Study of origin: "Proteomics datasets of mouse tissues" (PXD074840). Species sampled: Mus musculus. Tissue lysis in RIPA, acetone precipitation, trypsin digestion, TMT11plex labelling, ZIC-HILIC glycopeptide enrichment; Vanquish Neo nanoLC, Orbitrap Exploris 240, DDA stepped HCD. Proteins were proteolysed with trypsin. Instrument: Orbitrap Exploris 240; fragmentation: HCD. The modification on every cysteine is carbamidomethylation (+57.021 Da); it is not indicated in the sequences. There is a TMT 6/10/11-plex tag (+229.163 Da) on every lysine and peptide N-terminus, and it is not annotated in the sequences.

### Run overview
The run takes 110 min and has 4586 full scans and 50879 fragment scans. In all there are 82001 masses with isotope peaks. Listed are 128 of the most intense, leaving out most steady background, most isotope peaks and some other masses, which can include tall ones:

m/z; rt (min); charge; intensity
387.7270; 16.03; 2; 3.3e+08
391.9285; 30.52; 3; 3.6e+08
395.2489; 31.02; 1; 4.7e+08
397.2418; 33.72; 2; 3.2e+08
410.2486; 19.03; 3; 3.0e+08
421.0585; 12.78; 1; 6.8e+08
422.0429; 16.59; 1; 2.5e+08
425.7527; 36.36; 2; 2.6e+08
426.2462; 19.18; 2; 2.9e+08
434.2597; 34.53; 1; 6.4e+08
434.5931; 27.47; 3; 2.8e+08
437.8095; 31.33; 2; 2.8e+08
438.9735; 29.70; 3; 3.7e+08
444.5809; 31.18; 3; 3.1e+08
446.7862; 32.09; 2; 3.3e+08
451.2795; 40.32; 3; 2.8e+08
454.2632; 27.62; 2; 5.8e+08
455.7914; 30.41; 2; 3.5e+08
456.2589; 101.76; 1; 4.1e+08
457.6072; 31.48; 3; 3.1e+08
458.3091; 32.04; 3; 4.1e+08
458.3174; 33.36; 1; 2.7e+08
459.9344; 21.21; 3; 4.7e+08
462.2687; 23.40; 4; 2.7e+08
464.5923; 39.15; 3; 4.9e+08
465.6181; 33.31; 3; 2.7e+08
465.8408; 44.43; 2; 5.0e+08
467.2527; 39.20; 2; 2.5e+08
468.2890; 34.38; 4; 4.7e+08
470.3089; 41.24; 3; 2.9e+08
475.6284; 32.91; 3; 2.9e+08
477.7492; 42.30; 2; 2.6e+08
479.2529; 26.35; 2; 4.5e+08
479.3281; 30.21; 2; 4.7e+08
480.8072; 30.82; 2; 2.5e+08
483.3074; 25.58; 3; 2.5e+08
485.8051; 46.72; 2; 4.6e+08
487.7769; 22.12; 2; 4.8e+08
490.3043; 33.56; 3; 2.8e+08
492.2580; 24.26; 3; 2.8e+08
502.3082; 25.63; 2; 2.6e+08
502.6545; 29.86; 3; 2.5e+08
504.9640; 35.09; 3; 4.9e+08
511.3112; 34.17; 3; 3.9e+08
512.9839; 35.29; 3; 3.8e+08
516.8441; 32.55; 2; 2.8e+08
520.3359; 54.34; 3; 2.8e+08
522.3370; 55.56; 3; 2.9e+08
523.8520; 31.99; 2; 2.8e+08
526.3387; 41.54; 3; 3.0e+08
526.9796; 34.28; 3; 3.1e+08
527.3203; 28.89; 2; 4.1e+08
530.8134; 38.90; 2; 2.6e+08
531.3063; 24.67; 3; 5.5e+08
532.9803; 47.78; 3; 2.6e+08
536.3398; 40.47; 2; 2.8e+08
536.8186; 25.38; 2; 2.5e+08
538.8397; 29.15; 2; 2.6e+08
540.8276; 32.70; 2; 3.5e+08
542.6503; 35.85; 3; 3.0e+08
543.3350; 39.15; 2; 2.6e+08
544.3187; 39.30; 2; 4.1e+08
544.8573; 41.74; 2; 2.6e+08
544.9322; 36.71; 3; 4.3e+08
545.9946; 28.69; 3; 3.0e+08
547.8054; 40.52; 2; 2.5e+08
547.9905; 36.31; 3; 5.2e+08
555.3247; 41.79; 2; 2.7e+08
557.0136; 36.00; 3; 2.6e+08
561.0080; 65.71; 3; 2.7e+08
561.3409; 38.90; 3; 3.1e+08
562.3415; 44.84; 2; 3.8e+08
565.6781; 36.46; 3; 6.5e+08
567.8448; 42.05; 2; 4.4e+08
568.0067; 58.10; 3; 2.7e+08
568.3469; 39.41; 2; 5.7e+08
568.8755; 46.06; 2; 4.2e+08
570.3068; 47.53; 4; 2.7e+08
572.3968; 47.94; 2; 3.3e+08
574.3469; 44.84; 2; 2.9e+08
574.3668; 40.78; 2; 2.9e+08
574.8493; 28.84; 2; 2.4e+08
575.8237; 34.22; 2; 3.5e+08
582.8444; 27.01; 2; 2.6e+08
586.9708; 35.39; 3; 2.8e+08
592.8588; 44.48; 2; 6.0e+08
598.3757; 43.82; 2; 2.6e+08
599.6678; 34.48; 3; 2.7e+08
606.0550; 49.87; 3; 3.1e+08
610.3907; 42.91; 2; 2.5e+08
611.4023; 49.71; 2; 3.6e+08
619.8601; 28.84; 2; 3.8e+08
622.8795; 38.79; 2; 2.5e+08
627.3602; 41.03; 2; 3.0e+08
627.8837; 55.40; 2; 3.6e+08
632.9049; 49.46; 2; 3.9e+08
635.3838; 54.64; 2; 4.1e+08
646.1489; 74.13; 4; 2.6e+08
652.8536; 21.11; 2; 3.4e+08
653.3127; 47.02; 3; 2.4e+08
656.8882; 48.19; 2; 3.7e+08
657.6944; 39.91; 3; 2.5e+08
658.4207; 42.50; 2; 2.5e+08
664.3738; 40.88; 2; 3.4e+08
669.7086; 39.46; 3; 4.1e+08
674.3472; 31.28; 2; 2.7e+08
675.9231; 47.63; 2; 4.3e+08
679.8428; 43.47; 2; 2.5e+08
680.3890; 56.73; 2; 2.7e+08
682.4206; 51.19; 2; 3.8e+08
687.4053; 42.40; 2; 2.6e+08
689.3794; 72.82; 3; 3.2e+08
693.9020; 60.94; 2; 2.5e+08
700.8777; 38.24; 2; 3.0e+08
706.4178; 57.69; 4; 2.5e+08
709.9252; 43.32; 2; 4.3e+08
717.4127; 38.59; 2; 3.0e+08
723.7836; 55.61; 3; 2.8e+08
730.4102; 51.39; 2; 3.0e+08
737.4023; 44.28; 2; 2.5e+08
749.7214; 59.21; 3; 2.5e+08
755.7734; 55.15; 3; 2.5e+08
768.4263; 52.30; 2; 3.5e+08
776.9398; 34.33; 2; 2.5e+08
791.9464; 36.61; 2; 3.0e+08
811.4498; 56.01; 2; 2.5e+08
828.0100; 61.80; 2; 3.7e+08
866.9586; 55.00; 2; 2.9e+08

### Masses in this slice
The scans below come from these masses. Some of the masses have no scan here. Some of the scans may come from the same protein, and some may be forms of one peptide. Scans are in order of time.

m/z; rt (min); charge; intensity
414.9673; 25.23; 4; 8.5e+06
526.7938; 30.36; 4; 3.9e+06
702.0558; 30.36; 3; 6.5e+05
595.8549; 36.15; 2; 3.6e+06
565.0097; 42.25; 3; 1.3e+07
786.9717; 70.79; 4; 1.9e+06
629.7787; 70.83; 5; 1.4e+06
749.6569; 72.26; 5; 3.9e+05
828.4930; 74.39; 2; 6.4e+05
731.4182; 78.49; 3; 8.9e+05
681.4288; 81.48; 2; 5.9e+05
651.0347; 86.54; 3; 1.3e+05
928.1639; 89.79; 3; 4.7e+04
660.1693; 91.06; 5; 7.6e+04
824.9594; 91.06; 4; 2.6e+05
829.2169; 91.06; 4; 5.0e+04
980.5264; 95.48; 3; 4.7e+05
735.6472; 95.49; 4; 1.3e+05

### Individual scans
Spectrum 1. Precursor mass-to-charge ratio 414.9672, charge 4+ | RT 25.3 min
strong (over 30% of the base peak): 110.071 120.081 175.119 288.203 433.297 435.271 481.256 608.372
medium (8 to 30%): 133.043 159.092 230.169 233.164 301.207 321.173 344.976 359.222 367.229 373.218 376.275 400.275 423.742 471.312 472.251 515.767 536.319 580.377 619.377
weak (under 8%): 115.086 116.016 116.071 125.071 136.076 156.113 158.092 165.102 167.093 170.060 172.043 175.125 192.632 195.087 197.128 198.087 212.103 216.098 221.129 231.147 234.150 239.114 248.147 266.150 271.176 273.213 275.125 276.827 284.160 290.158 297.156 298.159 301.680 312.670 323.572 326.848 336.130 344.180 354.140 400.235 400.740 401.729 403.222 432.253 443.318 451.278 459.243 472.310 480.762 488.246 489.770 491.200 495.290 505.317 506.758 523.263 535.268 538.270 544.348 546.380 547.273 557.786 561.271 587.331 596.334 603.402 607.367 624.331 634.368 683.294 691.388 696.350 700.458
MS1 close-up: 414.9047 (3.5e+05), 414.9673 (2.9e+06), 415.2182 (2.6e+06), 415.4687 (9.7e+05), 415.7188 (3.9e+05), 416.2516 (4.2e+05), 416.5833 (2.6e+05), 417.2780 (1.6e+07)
Peptide: AVAHHTDCTFIR (0.99)
From: 26S proteasome regulatory subunit 8 (Psmc5, P62196)
Ion assignments: 110.071: H immonium, 120.081: F immonium, 133.043: C(cam) immonium, 158.092: y1-NH3, 175.119: y1, 230.169: tag ion, 239.114: int. HT, 271.176: y2-NH3, 273.213: a1, 275.125: int. HH, 288.203: y2, 301.207: b1, 321.173: b7+++, 336.130: int. HTD-H2O, 354.140: int. HTD, 373.218: b5++, 400.275: b2, 423.742: b6++, 435.271: y3, 443.318: a3, 471.312: b3, 472.251: b7-H2O++, 481.256: b7++, 491.200: int. HHTD, 536.319: y4, 561.271: b8++, 580.377: a4, 608.372: b4, 696.350: y5

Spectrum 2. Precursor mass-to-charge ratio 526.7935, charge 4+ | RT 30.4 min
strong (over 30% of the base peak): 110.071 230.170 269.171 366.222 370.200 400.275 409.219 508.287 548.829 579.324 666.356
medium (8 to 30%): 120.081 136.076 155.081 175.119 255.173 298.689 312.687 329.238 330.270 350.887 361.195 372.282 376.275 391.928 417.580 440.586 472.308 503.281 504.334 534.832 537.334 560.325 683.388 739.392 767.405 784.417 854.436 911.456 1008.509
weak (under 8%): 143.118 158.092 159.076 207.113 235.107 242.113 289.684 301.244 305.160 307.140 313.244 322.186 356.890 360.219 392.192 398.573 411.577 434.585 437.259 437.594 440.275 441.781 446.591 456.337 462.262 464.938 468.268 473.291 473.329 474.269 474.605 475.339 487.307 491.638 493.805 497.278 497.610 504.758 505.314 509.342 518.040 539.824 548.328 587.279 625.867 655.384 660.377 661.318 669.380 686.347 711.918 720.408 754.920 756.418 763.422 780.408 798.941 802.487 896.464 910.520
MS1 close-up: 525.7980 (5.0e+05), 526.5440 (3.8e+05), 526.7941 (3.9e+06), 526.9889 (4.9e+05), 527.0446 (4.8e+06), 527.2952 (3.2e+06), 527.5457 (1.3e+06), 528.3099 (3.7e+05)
Peptide: VAHSDKPGSTSAVSFR (0.99)
From: Vesicle-associated membrane protein-associated protein A (Vapa, Q9WV55)
Ion assignments: 110.071: H immonium, 120.081: F immonium, 155.081: int. PG, 158.092: y1-NH3, 159.076: int. SA, 175.119: y1, 207.113: int. SF-CO, 230.170: tag ion, 235.107: int. SF, 242.113: int. PGS, 269.171: b3++, 301.244: a1, 305.160: y2-NH3, 312.687: b4++, 322.186: y2, 329.238: b1, 361.195: b5-H2O++, 366.222: b6+++, 370.200: b5++, 372.282: a2, 392.192: y3-NH3, 398.573: b7+++, 400.275: b2, 409.219: y3, 417.580: b8+++, 446.591: b9+++, 473.291: int. DK, 504.758: y10++, 508.287: y4, 509.342: a3, 537.334: b3, 539.824: b6-H2O++, 548.829: b6++, 560.325: int. SDK, 579.324: y5, 625.867: b8++, 660.377: b9-H2O++, 666.356: y6, 669.380: b9++, 683.388: y11++, 739.392: b5, 763.422: b11++, 767.405: y7, 784.417: y13++, 798.941: b12++, 854.436: y8, 911.456: y9, 1008.509: y10

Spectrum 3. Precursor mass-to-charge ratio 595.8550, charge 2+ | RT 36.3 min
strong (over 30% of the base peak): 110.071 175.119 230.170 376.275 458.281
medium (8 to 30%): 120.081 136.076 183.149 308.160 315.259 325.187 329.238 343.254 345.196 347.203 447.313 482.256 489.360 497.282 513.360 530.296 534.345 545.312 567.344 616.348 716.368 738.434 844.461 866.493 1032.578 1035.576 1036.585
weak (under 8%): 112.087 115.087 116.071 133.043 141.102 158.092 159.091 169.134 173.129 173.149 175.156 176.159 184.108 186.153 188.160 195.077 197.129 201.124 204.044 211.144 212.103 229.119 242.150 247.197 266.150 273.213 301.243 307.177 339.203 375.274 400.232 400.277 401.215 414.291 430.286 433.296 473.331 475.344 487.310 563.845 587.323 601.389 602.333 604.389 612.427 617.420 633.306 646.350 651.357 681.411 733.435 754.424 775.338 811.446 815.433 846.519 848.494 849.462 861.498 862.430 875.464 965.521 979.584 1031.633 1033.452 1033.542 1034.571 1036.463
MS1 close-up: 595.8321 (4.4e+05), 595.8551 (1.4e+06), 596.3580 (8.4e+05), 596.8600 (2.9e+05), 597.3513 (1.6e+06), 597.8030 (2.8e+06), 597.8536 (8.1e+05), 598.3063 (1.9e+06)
Peptide: no reliable match

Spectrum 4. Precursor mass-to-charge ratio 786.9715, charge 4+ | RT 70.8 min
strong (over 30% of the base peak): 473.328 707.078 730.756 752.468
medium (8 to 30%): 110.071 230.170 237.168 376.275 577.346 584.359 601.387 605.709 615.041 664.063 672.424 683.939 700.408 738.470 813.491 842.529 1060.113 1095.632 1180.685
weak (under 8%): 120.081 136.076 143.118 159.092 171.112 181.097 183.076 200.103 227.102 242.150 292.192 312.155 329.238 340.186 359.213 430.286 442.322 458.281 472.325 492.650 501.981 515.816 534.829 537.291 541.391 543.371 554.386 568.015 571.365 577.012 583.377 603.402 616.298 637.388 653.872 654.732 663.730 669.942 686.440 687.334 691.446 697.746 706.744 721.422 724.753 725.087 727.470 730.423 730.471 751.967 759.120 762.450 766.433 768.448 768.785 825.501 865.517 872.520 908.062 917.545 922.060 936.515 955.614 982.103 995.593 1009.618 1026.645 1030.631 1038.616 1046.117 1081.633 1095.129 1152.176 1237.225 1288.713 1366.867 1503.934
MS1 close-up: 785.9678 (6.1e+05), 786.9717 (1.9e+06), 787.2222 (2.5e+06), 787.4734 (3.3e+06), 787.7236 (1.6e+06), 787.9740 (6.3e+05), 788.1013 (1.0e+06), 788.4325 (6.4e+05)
Peptide: EVIELPVKHPELFEALGIAQPK (0.99)
From: 26S proteasome regulatory subunit 8 (Psmc5, P62196)
Ion assignments: 110.071: H immonium, 120.081: F immonium, 143.118: int. LG-CO, 171.112: int. LG, 200.103: int. AQ, 227.102: int. PE, 230.170: tag ion, 237.168: y2++, 242.150: int. ALG, 340.186: int. ELP, 359.213: b1, 376.275: y1, 430.286: a2, 458.281: b2, 473.328: y2, 501.981: b9+++, 543.371: a3, 554.386: int. PVK, 571.365: b3, 577.346: b11+++, 583.377: y3-H2O, 584.359: y3-NH3, 601.387: y3, 615.041: b12+++, 616.298: int. PELFE, 664.063: b13+++, 672.424: y4, 683.939: b8++, 687.334: int. PELFEA, 691.446: int. PVKH, 700.408: b4, 707.078: b14+++, 721.422: int. KHPE, 730.756: b15+++, 752.468: b9++, 768.448: b16+++, 768.785: b16+++ isotope, 813.491: b5, 825.501: y6-NH3, 842.529: y6, 865.517: b11++, 917.545: int. PVKHPE, 922.060: b12++, 955.614: y7, 995.593: b13++, 1009.618: b7, 1026.645: y8, 1060.113: b14++, 1095.632: b15++, 1152.176: b16++, 1180.685: b17++, 1237.225: b18++, 1366.867: b8, 1503.934: b9

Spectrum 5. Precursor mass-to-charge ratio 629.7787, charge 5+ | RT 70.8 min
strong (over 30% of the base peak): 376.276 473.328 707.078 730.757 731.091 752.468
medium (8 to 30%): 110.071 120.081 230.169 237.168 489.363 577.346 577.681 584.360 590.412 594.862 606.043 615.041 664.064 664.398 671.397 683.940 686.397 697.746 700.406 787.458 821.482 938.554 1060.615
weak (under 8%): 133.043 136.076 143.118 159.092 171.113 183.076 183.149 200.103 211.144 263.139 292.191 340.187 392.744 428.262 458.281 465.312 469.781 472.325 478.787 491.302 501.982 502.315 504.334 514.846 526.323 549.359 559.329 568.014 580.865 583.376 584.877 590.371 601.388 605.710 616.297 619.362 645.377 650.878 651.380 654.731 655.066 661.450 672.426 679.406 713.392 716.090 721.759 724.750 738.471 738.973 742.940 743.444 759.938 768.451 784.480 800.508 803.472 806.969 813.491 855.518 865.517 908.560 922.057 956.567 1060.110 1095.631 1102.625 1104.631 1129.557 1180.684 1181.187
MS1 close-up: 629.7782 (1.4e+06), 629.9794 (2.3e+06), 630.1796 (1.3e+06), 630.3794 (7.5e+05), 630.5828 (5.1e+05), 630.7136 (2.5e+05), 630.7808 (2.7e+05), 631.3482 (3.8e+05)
The same neutral mass as scan 4, in a different charge state and at about the same time. Recurring here: that scan's b15+++, b16+++, b17++, y1, y2, y2++, y3 and y4.
Peptide: EVIELPVKHPELFEALGIAQPK (0.99)
From: 26S proteasome regulatory subunit 8 (Psmc5, P62196)
Ion assignments: 110.071: H immonium, 120.081: F immonium, 143.118: int. LG-CO, 171.113: int. LG, 183.149: int. LP-CO, 200.103: int. AQ, 211.144: int. LP, 230.169: tag ion, 237.168: y2++, 340.187: int. ELP, 376.276: y1, 458.281: b2, 473.328: y2, 501.982: b9+++, 502.315: b9+++ isotope, 577.346: b11+++, 577.681: b11+++ isotope, 583.376: y3-H2O, 584.360: y3-NH3, 601.388: y3, 615.041: b12+++, 616.297: int. PELFE, 664.064: b13+++, 664.398: b13+++ isotope, 672.426: y4, 683.940: b8++, 700.406: b4, 707.078: b14+++, 730.757: b15+++, 731.091: b15+++ isotope, 752.468: b9++, 768.451: b16+++, 787.458: b17+++, 813.491: b5, 865.517: b11++, 922.057: b12++, 1060.110: b14++, 1060.615: b14++ isotope, 1095.631: b15++, 1180.684: b17++, 1181.187: b17++ isotope

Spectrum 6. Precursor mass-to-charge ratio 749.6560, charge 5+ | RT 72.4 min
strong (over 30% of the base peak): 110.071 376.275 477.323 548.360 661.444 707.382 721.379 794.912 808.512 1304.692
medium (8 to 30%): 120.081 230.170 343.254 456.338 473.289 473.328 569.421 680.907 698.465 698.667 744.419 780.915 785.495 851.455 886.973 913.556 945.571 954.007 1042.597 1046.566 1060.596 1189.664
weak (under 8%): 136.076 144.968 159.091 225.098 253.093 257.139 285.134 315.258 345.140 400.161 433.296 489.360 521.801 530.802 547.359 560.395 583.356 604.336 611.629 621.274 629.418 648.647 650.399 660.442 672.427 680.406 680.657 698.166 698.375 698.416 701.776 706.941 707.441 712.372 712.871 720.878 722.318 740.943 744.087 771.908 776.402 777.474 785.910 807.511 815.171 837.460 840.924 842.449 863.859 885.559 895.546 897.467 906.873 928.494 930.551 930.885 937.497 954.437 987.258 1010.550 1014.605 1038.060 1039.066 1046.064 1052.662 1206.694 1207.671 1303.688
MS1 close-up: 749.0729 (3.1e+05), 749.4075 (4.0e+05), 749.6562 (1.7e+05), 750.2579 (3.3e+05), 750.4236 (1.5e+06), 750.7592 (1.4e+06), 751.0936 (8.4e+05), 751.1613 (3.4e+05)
Peptide: EIKEVIELPVKHPELFEALGIAQPK (0.25)
From: 26S proteasome regulatory subunit 8 (Psmc5, P62196), if the peptide is right
Ion assignments: 110.071: H immonium, 120.081: F immonium, 230.170: tag ion, 376.275: y1, 473.328: y2, 650.399: b7++, 672.427: y4, 701.776: b12+++, 706.941: b8++, 707.441: b8++ isotope, 863.859: b16+++, 906.873: b17+++, 930.551: b18+++, 930.885: b18+++ isotope, 987.258: b20+++

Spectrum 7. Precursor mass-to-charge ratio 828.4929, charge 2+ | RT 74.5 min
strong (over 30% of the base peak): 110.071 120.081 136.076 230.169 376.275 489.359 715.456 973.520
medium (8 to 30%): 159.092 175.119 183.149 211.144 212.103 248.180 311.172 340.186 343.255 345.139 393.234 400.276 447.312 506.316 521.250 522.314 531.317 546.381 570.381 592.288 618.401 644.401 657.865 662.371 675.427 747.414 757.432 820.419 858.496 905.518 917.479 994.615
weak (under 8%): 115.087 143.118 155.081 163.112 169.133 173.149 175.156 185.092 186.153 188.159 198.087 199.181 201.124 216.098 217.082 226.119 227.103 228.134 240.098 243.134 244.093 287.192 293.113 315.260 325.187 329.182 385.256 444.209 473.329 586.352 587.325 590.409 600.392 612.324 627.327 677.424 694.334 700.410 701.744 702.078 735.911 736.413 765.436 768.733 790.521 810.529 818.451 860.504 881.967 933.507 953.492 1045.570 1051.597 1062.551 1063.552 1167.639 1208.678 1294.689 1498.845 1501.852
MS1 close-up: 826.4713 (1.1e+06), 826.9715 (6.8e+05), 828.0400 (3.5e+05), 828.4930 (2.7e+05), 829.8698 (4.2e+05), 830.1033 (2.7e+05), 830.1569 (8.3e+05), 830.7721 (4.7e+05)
Peptide: none found

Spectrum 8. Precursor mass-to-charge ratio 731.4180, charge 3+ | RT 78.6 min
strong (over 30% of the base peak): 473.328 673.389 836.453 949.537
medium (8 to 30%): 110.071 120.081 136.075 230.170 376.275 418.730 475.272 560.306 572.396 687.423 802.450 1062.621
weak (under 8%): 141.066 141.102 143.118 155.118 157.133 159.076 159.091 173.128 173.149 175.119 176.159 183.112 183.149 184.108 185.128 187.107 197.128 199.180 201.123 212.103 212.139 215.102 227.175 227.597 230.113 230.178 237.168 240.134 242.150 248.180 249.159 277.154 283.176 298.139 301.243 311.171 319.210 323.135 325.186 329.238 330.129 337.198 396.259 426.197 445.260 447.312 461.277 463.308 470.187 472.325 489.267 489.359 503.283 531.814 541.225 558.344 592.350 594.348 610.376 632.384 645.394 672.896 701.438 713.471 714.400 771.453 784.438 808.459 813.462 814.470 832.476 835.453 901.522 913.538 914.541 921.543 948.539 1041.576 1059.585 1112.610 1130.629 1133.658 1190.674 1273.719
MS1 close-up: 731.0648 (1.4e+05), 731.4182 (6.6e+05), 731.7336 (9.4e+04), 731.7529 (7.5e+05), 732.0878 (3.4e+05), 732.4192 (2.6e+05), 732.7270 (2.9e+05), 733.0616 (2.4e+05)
Peptide: VCALYILAGTVDDVPK (0.99)
From: Malectin (Mlec, Q6ZQI3)
Ion assignments: 136.075: Y immonium, 141.066: int. GT-H2O, 157.133: int. AL-CO, 159.076: int. GT, 173.128: int. TV-CO, 183.112: int. TV-H2O, 185.128: int. AL, 187.107: int. VD-CO, 197.128: int. VP, 199.180: int. IL-CO, 201.123: int. TV, 212.103: int. AGT-H2O, 215.102: int. VD, 227.175: int. IL, 230.113: int. AGT, 230.170: tag ion, 237.168: y2++, 242.150: int. LAG, 249.159: int. LY-CO, 277.154: int. LY, 301.243: a1, 329.238: b1, 330.129: int. VDD, 376.275: y1, 461.277: a2, 473.328: y2, 489.267: b2, 560.306: b3, 572.396: y3, 645.394: a4, 673.389: b4, 687.423: y4, 784.438: y5-H2O, 802.450: y5, 808.459: y13-NH3++, 836.453: b5, 901.522: y6, 921.543: a6, 949.537: b6, 1041.576: y8-H2O, 1059.585: y8, 1062.621: b7, 1112.610: y9-H2O, 1130.629: y9, 1133.658: b8, 1190.674: b9, 1273.719: b10-H2O

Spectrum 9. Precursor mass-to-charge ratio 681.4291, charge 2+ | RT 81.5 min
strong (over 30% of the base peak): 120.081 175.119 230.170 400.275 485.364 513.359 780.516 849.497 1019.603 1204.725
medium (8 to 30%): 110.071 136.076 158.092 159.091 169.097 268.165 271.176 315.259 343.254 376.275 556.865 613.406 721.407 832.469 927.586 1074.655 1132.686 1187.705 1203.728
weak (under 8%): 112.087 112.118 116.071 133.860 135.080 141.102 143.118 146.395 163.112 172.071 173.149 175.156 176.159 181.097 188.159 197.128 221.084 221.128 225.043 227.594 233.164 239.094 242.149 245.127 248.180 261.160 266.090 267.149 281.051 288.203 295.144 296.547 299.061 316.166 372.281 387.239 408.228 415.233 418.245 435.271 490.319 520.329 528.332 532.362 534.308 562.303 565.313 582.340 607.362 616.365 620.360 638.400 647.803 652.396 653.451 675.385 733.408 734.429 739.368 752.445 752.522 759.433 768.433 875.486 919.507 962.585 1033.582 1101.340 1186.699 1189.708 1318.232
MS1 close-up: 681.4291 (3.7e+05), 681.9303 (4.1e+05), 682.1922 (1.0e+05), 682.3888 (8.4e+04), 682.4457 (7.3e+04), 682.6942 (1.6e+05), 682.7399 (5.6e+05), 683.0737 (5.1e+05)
Peptide: unassigned

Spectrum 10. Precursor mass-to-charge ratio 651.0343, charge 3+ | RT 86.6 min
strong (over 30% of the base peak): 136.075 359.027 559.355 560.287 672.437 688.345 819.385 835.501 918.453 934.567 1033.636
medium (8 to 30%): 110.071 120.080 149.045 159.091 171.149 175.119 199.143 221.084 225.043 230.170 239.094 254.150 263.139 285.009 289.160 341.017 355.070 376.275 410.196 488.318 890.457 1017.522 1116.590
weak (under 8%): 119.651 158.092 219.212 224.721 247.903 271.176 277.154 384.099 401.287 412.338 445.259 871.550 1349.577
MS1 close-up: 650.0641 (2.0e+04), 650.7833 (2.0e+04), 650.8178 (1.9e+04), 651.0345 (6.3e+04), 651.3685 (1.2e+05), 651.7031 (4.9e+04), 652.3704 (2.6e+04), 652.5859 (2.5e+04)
Peptide: TNDQMVVVYLASLIR (0.99)
From: 26S proteasome non-ATPase regulatory subunit 7 (Psmd7, P26516)
Ion assignments: 136.075: Y immonium, 158.092: y1-NH3, 171.149: int. VV-CO, 175.119: y1, 199.143: int. VV, 230.170: tag ion, 263.139: int. VY, 271.176: y2-NH3, 277.154: int. YL, 401.287: y3, 445.259: b2, 488.318: y4, 559.355: y5, 560.287: b3, 672.437: y6, 688.345: b4, 819.385: b5, 835.501: y7, 890.457: a6, 918.453: b6, 934.567: y8, 1017.522: b7, 1033.636: y9, 1116.590: b8

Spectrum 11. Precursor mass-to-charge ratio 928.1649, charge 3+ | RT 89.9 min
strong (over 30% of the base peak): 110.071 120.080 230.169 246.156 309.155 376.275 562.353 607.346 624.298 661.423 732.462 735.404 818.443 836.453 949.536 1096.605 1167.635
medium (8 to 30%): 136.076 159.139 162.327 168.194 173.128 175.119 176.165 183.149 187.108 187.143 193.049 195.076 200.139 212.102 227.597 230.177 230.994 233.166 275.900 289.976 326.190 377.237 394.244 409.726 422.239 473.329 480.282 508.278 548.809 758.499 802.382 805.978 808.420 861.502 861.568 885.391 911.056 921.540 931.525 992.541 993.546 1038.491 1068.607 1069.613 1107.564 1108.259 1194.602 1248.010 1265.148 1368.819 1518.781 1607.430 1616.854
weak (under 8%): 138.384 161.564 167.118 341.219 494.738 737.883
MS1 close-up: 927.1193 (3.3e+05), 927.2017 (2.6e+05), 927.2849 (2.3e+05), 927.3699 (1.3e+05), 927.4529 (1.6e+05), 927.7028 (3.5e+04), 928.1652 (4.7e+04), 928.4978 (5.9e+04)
Peptide: FMVQTIFAPPNISDMEAVWK (0.99)
From: Vesicle-associated membrane protein-associated protein A (Vapa, Q9WV55)
Ion assignments: 120.080: F immonium, 212.102: int. PN, 230.169: tag ion, 309.155: int. PPN, 376.275: y1, 377.237: b1, 422.239: int. PPNI, 480.282: a2, 508.278: b2, 562.353: y2, 607.346: b3, 624.298: int. PPNISD, 661.423: y3, 732.462: y4, 735.404: b4, 808.420: y12++, 818.443: b5-H2O, 836.453: b5, 861.502: y5, 921.540: a6, 931.525: b6-H2O, 949.536: b6, 992.541: y6, 993.546: y6 isotope, 1068.607: a7, 1096.605: b7, 1107.564: y7, 1167.635: b8, 1194.602: y8, 1518.781: y11

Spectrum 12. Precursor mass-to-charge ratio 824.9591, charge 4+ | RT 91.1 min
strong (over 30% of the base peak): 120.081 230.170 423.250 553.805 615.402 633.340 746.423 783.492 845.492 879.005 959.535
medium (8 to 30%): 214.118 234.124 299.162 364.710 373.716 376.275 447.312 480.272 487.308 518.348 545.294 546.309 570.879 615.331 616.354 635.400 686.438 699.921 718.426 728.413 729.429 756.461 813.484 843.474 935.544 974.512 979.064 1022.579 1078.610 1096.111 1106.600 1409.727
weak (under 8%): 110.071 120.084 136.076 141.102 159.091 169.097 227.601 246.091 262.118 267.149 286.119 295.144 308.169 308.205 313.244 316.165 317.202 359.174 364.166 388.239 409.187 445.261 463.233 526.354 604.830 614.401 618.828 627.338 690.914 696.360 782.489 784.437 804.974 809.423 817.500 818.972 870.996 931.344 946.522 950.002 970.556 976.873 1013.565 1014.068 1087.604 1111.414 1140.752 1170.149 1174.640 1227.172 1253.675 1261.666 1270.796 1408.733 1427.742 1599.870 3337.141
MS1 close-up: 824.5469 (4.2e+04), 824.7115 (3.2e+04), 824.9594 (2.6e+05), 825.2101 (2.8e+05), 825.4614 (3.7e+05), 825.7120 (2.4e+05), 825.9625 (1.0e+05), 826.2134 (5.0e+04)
Peptide: SAGTSLVNFFSSLMNLEEKPAPAAK (0.99)
From: Apolipoprotein A-II (Apoa2, P09813)
Ion assignments: 120.081: F immonium, 141.102: int. PA-CO, 169.097: int. PA, 214.118: int. VN, 230.170: tag ion, 234.124: int. NF-CO, 246.091: int. MN, 262.118: int. NF, 267.149: int. FF-CO, 295.144: int. FF, 308.205: y4++, 317.202: b1, 359.174: int. LMN, 376.275: y1, 388.239: b2, 409.187: int. NFF, 445.261: b3, 447.312: y2, 487.308: int. EK, 518.348: y3, 526.354: int. KPA, 546.309: b4, 570.879: y7++, 615.331: b5-H2O, 615.402: y4, 616.354: int. EEK, 633.340: b5, 635.400: y8++, 686.438: y5, 690.914: y9-H2O++, 699.921: y9++, 718.426: a6, 728.413: b6-H2O, 729.429: int. LEEK, 746.423: b6, 756.461: y10++, 783.492: y6, 804.974: y11-NH3++, 813.484: y11++, 817.500: a7, 845.492: b7, 879.005: y12++, 935.544: y13++, 959.535: b8, 970.556: y14-NH3++, 979.064: y14++, 1013.565: y15-H2O++, 1014.068: y15-NH3++, 1022.579: y15++, 1078.610: a9, 1087.604: y16-NH3++, 1096.111: y16++, 1106.600: b9, 1140.752: y7, 1253.675: b10, 1409.727: b12-H2O, 1427.742: b12

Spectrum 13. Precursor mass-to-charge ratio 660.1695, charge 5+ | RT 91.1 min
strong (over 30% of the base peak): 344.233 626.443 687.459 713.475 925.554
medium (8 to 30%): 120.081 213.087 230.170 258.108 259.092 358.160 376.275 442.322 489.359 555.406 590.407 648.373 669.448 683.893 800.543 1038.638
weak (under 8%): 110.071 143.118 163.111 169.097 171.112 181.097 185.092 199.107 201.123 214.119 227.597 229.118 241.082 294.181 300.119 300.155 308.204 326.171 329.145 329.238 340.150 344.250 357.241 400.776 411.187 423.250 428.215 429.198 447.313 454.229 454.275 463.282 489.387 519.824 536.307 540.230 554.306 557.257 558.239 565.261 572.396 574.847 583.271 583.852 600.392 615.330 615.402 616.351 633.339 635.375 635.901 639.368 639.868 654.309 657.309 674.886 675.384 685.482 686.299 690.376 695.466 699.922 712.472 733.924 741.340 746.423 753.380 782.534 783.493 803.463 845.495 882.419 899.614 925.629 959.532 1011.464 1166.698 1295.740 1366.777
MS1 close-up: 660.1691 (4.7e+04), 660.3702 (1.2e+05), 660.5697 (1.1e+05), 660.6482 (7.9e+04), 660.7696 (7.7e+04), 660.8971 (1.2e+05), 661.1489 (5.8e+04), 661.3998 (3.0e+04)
The same neutral mass as scan 12, in a different charge state and at about the same time. Recurring here: scan 12's b7, b8, y1, y2, y4, y4++, y6 and y9++.
Peptide: SAGTSLVNFFSSLMNLEEKPAPAAK (0.90)
From: Apolipoprotein A-II (Apoa2, P09813)
Ion assignments: 120.081: F immonium, 230.170: tag ion, 308.204: y4++, 376.275: y1, 447.313: y2, 615.330: b5-H2O, 615.402: y4, 633.339: b5, 699.922: y9++, 746.423: b6, 783.493: y6, 845.495: b7, 959.532: b8

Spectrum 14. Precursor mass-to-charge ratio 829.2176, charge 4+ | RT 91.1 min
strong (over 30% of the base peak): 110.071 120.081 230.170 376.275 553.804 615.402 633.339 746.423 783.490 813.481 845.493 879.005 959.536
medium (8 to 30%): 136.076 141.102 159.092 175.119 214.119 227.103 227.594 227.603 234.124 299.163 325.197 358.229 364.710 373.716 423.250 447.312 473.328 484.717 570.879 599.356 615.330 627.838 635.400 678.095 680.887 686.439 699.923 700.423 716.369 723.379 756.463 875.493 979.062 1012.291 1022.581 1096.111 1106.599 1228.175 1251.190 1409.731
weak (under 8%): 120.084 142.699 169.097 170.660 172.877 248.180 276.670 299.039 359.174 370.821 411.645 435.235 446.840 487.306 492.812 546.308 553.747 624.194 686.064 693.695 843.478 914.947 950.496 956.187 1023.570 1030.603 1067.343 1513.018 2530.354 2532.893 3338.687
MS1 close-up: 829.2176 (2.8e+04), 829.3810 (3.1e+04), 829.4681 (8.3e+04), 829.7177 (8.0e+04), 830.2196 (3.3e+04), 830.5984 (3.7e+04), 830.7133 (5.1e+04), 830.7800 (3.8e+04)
Peptide: SAGTSLVNFFSSLM[+15.9949]NLEEKPAPAAK as its M+1 isotope (0.90)
From: Apolipoprotein A-II (Apoa2, P09813)
Ion assignments: 120.081: F immonium, 141.102: int. PA-CO, 169.097: int. PA, 214.119: int. VN, 230.170: tag ion, 376.275: y1, 447.312: y2, 487.306: int. EK, 546.308: b4, 570.879: y7++, 615.330: b5-H2O, 615.402: y4, 633.339: b5, 635.400: y8++, 686.439: y5, 699.923: y9++, 700.423: y9++ isotope, 746.423: b6, 756.463: y10++, 783.490: y6, 813.481: y11++, 845.493: b7, 959.536: b8, 1106.599: b9, 1409.731: b12-H2O

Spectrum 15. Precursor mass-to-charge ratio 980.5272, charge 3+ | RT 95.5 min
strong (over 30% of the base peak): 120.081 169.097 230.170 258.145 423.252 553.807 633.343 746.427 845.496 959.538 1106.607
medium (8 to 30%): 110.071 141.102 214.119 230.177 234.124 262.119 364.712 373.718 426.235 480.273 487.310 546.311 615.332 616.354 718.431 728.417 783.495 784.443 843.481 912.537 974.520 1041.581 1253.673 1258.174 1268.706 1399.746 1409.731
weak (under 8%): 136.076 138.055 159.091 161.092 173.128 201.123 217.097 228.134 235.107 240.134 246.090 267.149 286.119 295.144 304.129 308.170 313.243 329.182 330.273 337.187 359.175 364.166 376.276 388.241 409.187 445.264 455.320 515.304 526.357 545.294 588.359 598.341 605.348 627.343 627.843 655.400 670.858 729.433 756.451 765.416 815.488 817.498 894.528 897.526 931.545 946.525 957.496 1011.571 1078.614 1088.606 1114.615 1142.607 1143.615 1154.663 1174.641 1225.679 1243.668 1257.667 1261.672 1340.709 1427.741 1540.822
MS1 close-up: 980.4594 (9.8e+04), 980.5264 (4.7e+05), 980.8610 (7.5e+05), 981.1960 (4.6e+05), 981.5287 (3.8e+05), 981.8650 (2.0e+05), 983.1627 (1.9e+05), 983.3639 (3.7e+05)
Compared with scan 12, the neutral mass is about 357.25 Da lighter. Shared peaks include scan 12's b4, b5, b6, b7, b8, b9, b10 and b12. Shifted by that mass: scan 12's y5 to 329.182 (y4 here), y6 to 426.235 (y5 here), y7 to 783.495 (y6 here).
Peptide: SAGTSLVNFFSSLMNLEEKPAPAA (0.99)
From: Apolipoprotein A-II (Apoa2, P09813)
Ion assignments: 120.081: F immonium, 141.102: int. PA-CO, 161.092: y2, 169.097: int. PA, 173.128: int. SL-CO, 201.123: int. SL, 214.119: int. VN, 217.097: int. FS-H2O, 228.134: int. NL, 230.170: tag ion, 234.124: int. NF-CO, 235.107: int. FS, 240.134: y3-H2O, 246.090: int. MN, 258.145: y3, 262.119: int. NF, 267.149: int. FF-CO, 295.144: int. FF, 329.182: y4, 337.187: int. PAPA, 359.175: int. LMN, 388.241: b2, 409.187: int. NFF, 426.235: y5, 445.264: b3, 455.320: int. KP, 487.310: int. EK, 526.357: int. KPA, 546.311: b4, 598.341: int. EEK-H2O, 605.348: a5, 615.332: b5-H2O, 616.354: int. EEK, 633.343: b5, 655.400: int. EKPA, 718.431: a6, 728.417: b6-H2O, 729.433: int. LEEK, 746.427: b6, 783.495: y6, 817.498: a7, 845.496: b7, 894.528: y7-H2O, 912.537: y7, 931.545: a8, 959.538: b8, 974.520: precursor-H2O+++, 1041.581: y8, 1078.614: a9, 1088.606: b9-H2O, 1106.607: b9, 1154.663: y9, 1225.679: a10, 1253.673: b10, 1257.667: b19++, 1258.174: b19++ isotope, 1268.706: y10, 1340.709: b11, 1399.746: y11, 1409.731: b12-H2O, 1427.741: b12, 1540.822: b13

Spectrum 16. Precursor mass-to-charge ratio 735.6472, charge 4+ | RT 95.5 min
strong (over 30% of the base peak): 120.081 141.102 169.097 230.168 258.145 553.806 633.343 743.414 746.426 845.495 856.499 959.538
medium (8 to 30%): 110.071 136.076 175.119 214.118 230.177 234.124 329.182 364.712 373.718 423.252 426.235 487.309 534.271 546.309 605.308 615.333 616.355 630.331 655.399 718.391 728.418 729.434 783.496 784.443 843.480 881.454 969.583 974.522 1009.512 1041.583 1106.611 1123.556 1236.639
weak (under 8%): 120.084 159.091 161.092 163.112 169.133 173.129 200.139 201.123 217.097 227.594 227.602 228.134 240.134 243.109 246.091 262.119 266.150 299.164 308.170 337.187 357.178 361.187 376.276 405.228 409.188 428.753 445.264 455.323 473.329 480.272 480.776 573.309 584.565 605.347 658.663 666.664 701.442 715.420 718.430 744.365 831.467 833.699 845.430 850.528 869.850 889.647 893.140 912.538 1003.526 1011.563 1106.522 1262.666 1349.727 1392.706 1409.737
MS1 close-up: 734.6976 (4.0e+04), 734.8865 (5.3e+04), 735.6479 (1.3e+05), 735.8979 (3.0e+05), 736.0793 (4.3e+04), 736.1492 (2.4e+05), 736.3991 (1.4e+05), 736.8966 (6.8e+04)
The same neutral mass as scan 15, at another charge and at about the same time. Shared peaks include that scan's b9, y2, y3, y4, y5, y6, y7 and y8.
Peptide: SAGTSLVNFFSSLMNLEEKPAPAA (0.99)
From: Apolipoprotein A-II (Apoa2, P09813)
Ion assignments: 120.081: F immonium, 161.092: y2, 230.168: tag ion, 240.134: y3-H2O, 258.145: y3, 266.150: int. PAP, 329.182: y4, 337.187: int. PAPA, 357.178: int. NLE, 361.187: int. VNF, 409.188: int. NFF, 426.235: y5, 445.264: b3, 546.309: b4, 605.347: a5, 615.333: b5-H2O, 616.355: int. EEK, 633.343: b5, 655.399: int. EKPA, 718.430: a6, 728.418: b6-H2O, 729.434: int. LEEK, 746.426: b6, 783.496: y6, 845.495: b7, 912.538: y7, 959.538: b8, 1041.583: y8, 1106.611: b9, 1236.639: b10-NH3, 1409.737: b12-H2O

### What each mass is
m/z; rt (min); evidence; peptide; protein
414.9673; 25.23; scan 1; AVAHHTDCTFIR; Psmc5
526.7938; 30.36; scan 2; VAHSDKPGSTSAVSFR; Vapa
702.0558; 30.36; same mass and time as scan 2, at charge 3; VAHSDKPGSTSAVSFR; Vapa
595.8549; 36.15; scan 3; unassigned; -
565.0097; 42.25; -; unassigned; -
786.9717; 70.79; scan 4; EVIELPVKHPELFEALGIAQPK; Psmc5
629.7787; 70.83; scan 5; EVIELPVKHPELFEALGIAQPK; Psmc5
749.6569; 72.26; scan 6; EIKEVIELPVKHPELFEALGIAQPK (only a guess); Psmc5, if the peptide is right
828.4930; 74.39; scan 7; unassigned; -
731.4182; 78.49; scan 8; VCALYILAGTVDDVPK; Mlec
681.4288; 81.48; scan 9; unassigned; -
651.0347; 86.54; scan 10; TNDQMVVVYLASLIR; Psmd7
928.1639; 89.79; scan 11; FMVQTIFAPPNISDMEAVWK; Vapa
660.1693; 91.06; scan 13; SAGTSLVNFFSSLMNLEEKPAPAAK; Apoa2
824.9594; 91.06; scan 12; SAGTSLVNFFSSLMNLEEKPAPAAK; Apoa2
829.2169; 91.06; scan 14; SAGTSLVNFFSSLM[+15.9949]NLEEKPAPAAK as its M+1 isotope; Apoa2
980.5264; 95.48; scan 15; SAGTSLVNFFSSLMNLEEKPAPAA; Apoa2
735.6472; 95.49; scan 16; SAGTSLVNFFSSLMNLEEKPAPAA; Apoa2

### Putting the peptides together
- Scans 1, 4 and 5: 2 peptides of 26S proteasome regulatory subunit 8 (Psmc5, P62196). These scans cover residues 163-184 and 202-213 of its 406 residues. Scan 6 may belong here too.
- Scans 2 and 11: 2 peptides of Vesicle-associated membrane protein-associated protein A (Vapa, Q9WV55). These scans cover residues 95-114 and 206-221 of its 249 residues.
- Scans 12, 13, 14, 15 and 16: 2 peptides of Apolipoprotein A-II (Apoa2, P09813). These scans cover residues 78-102 of its 102 residues.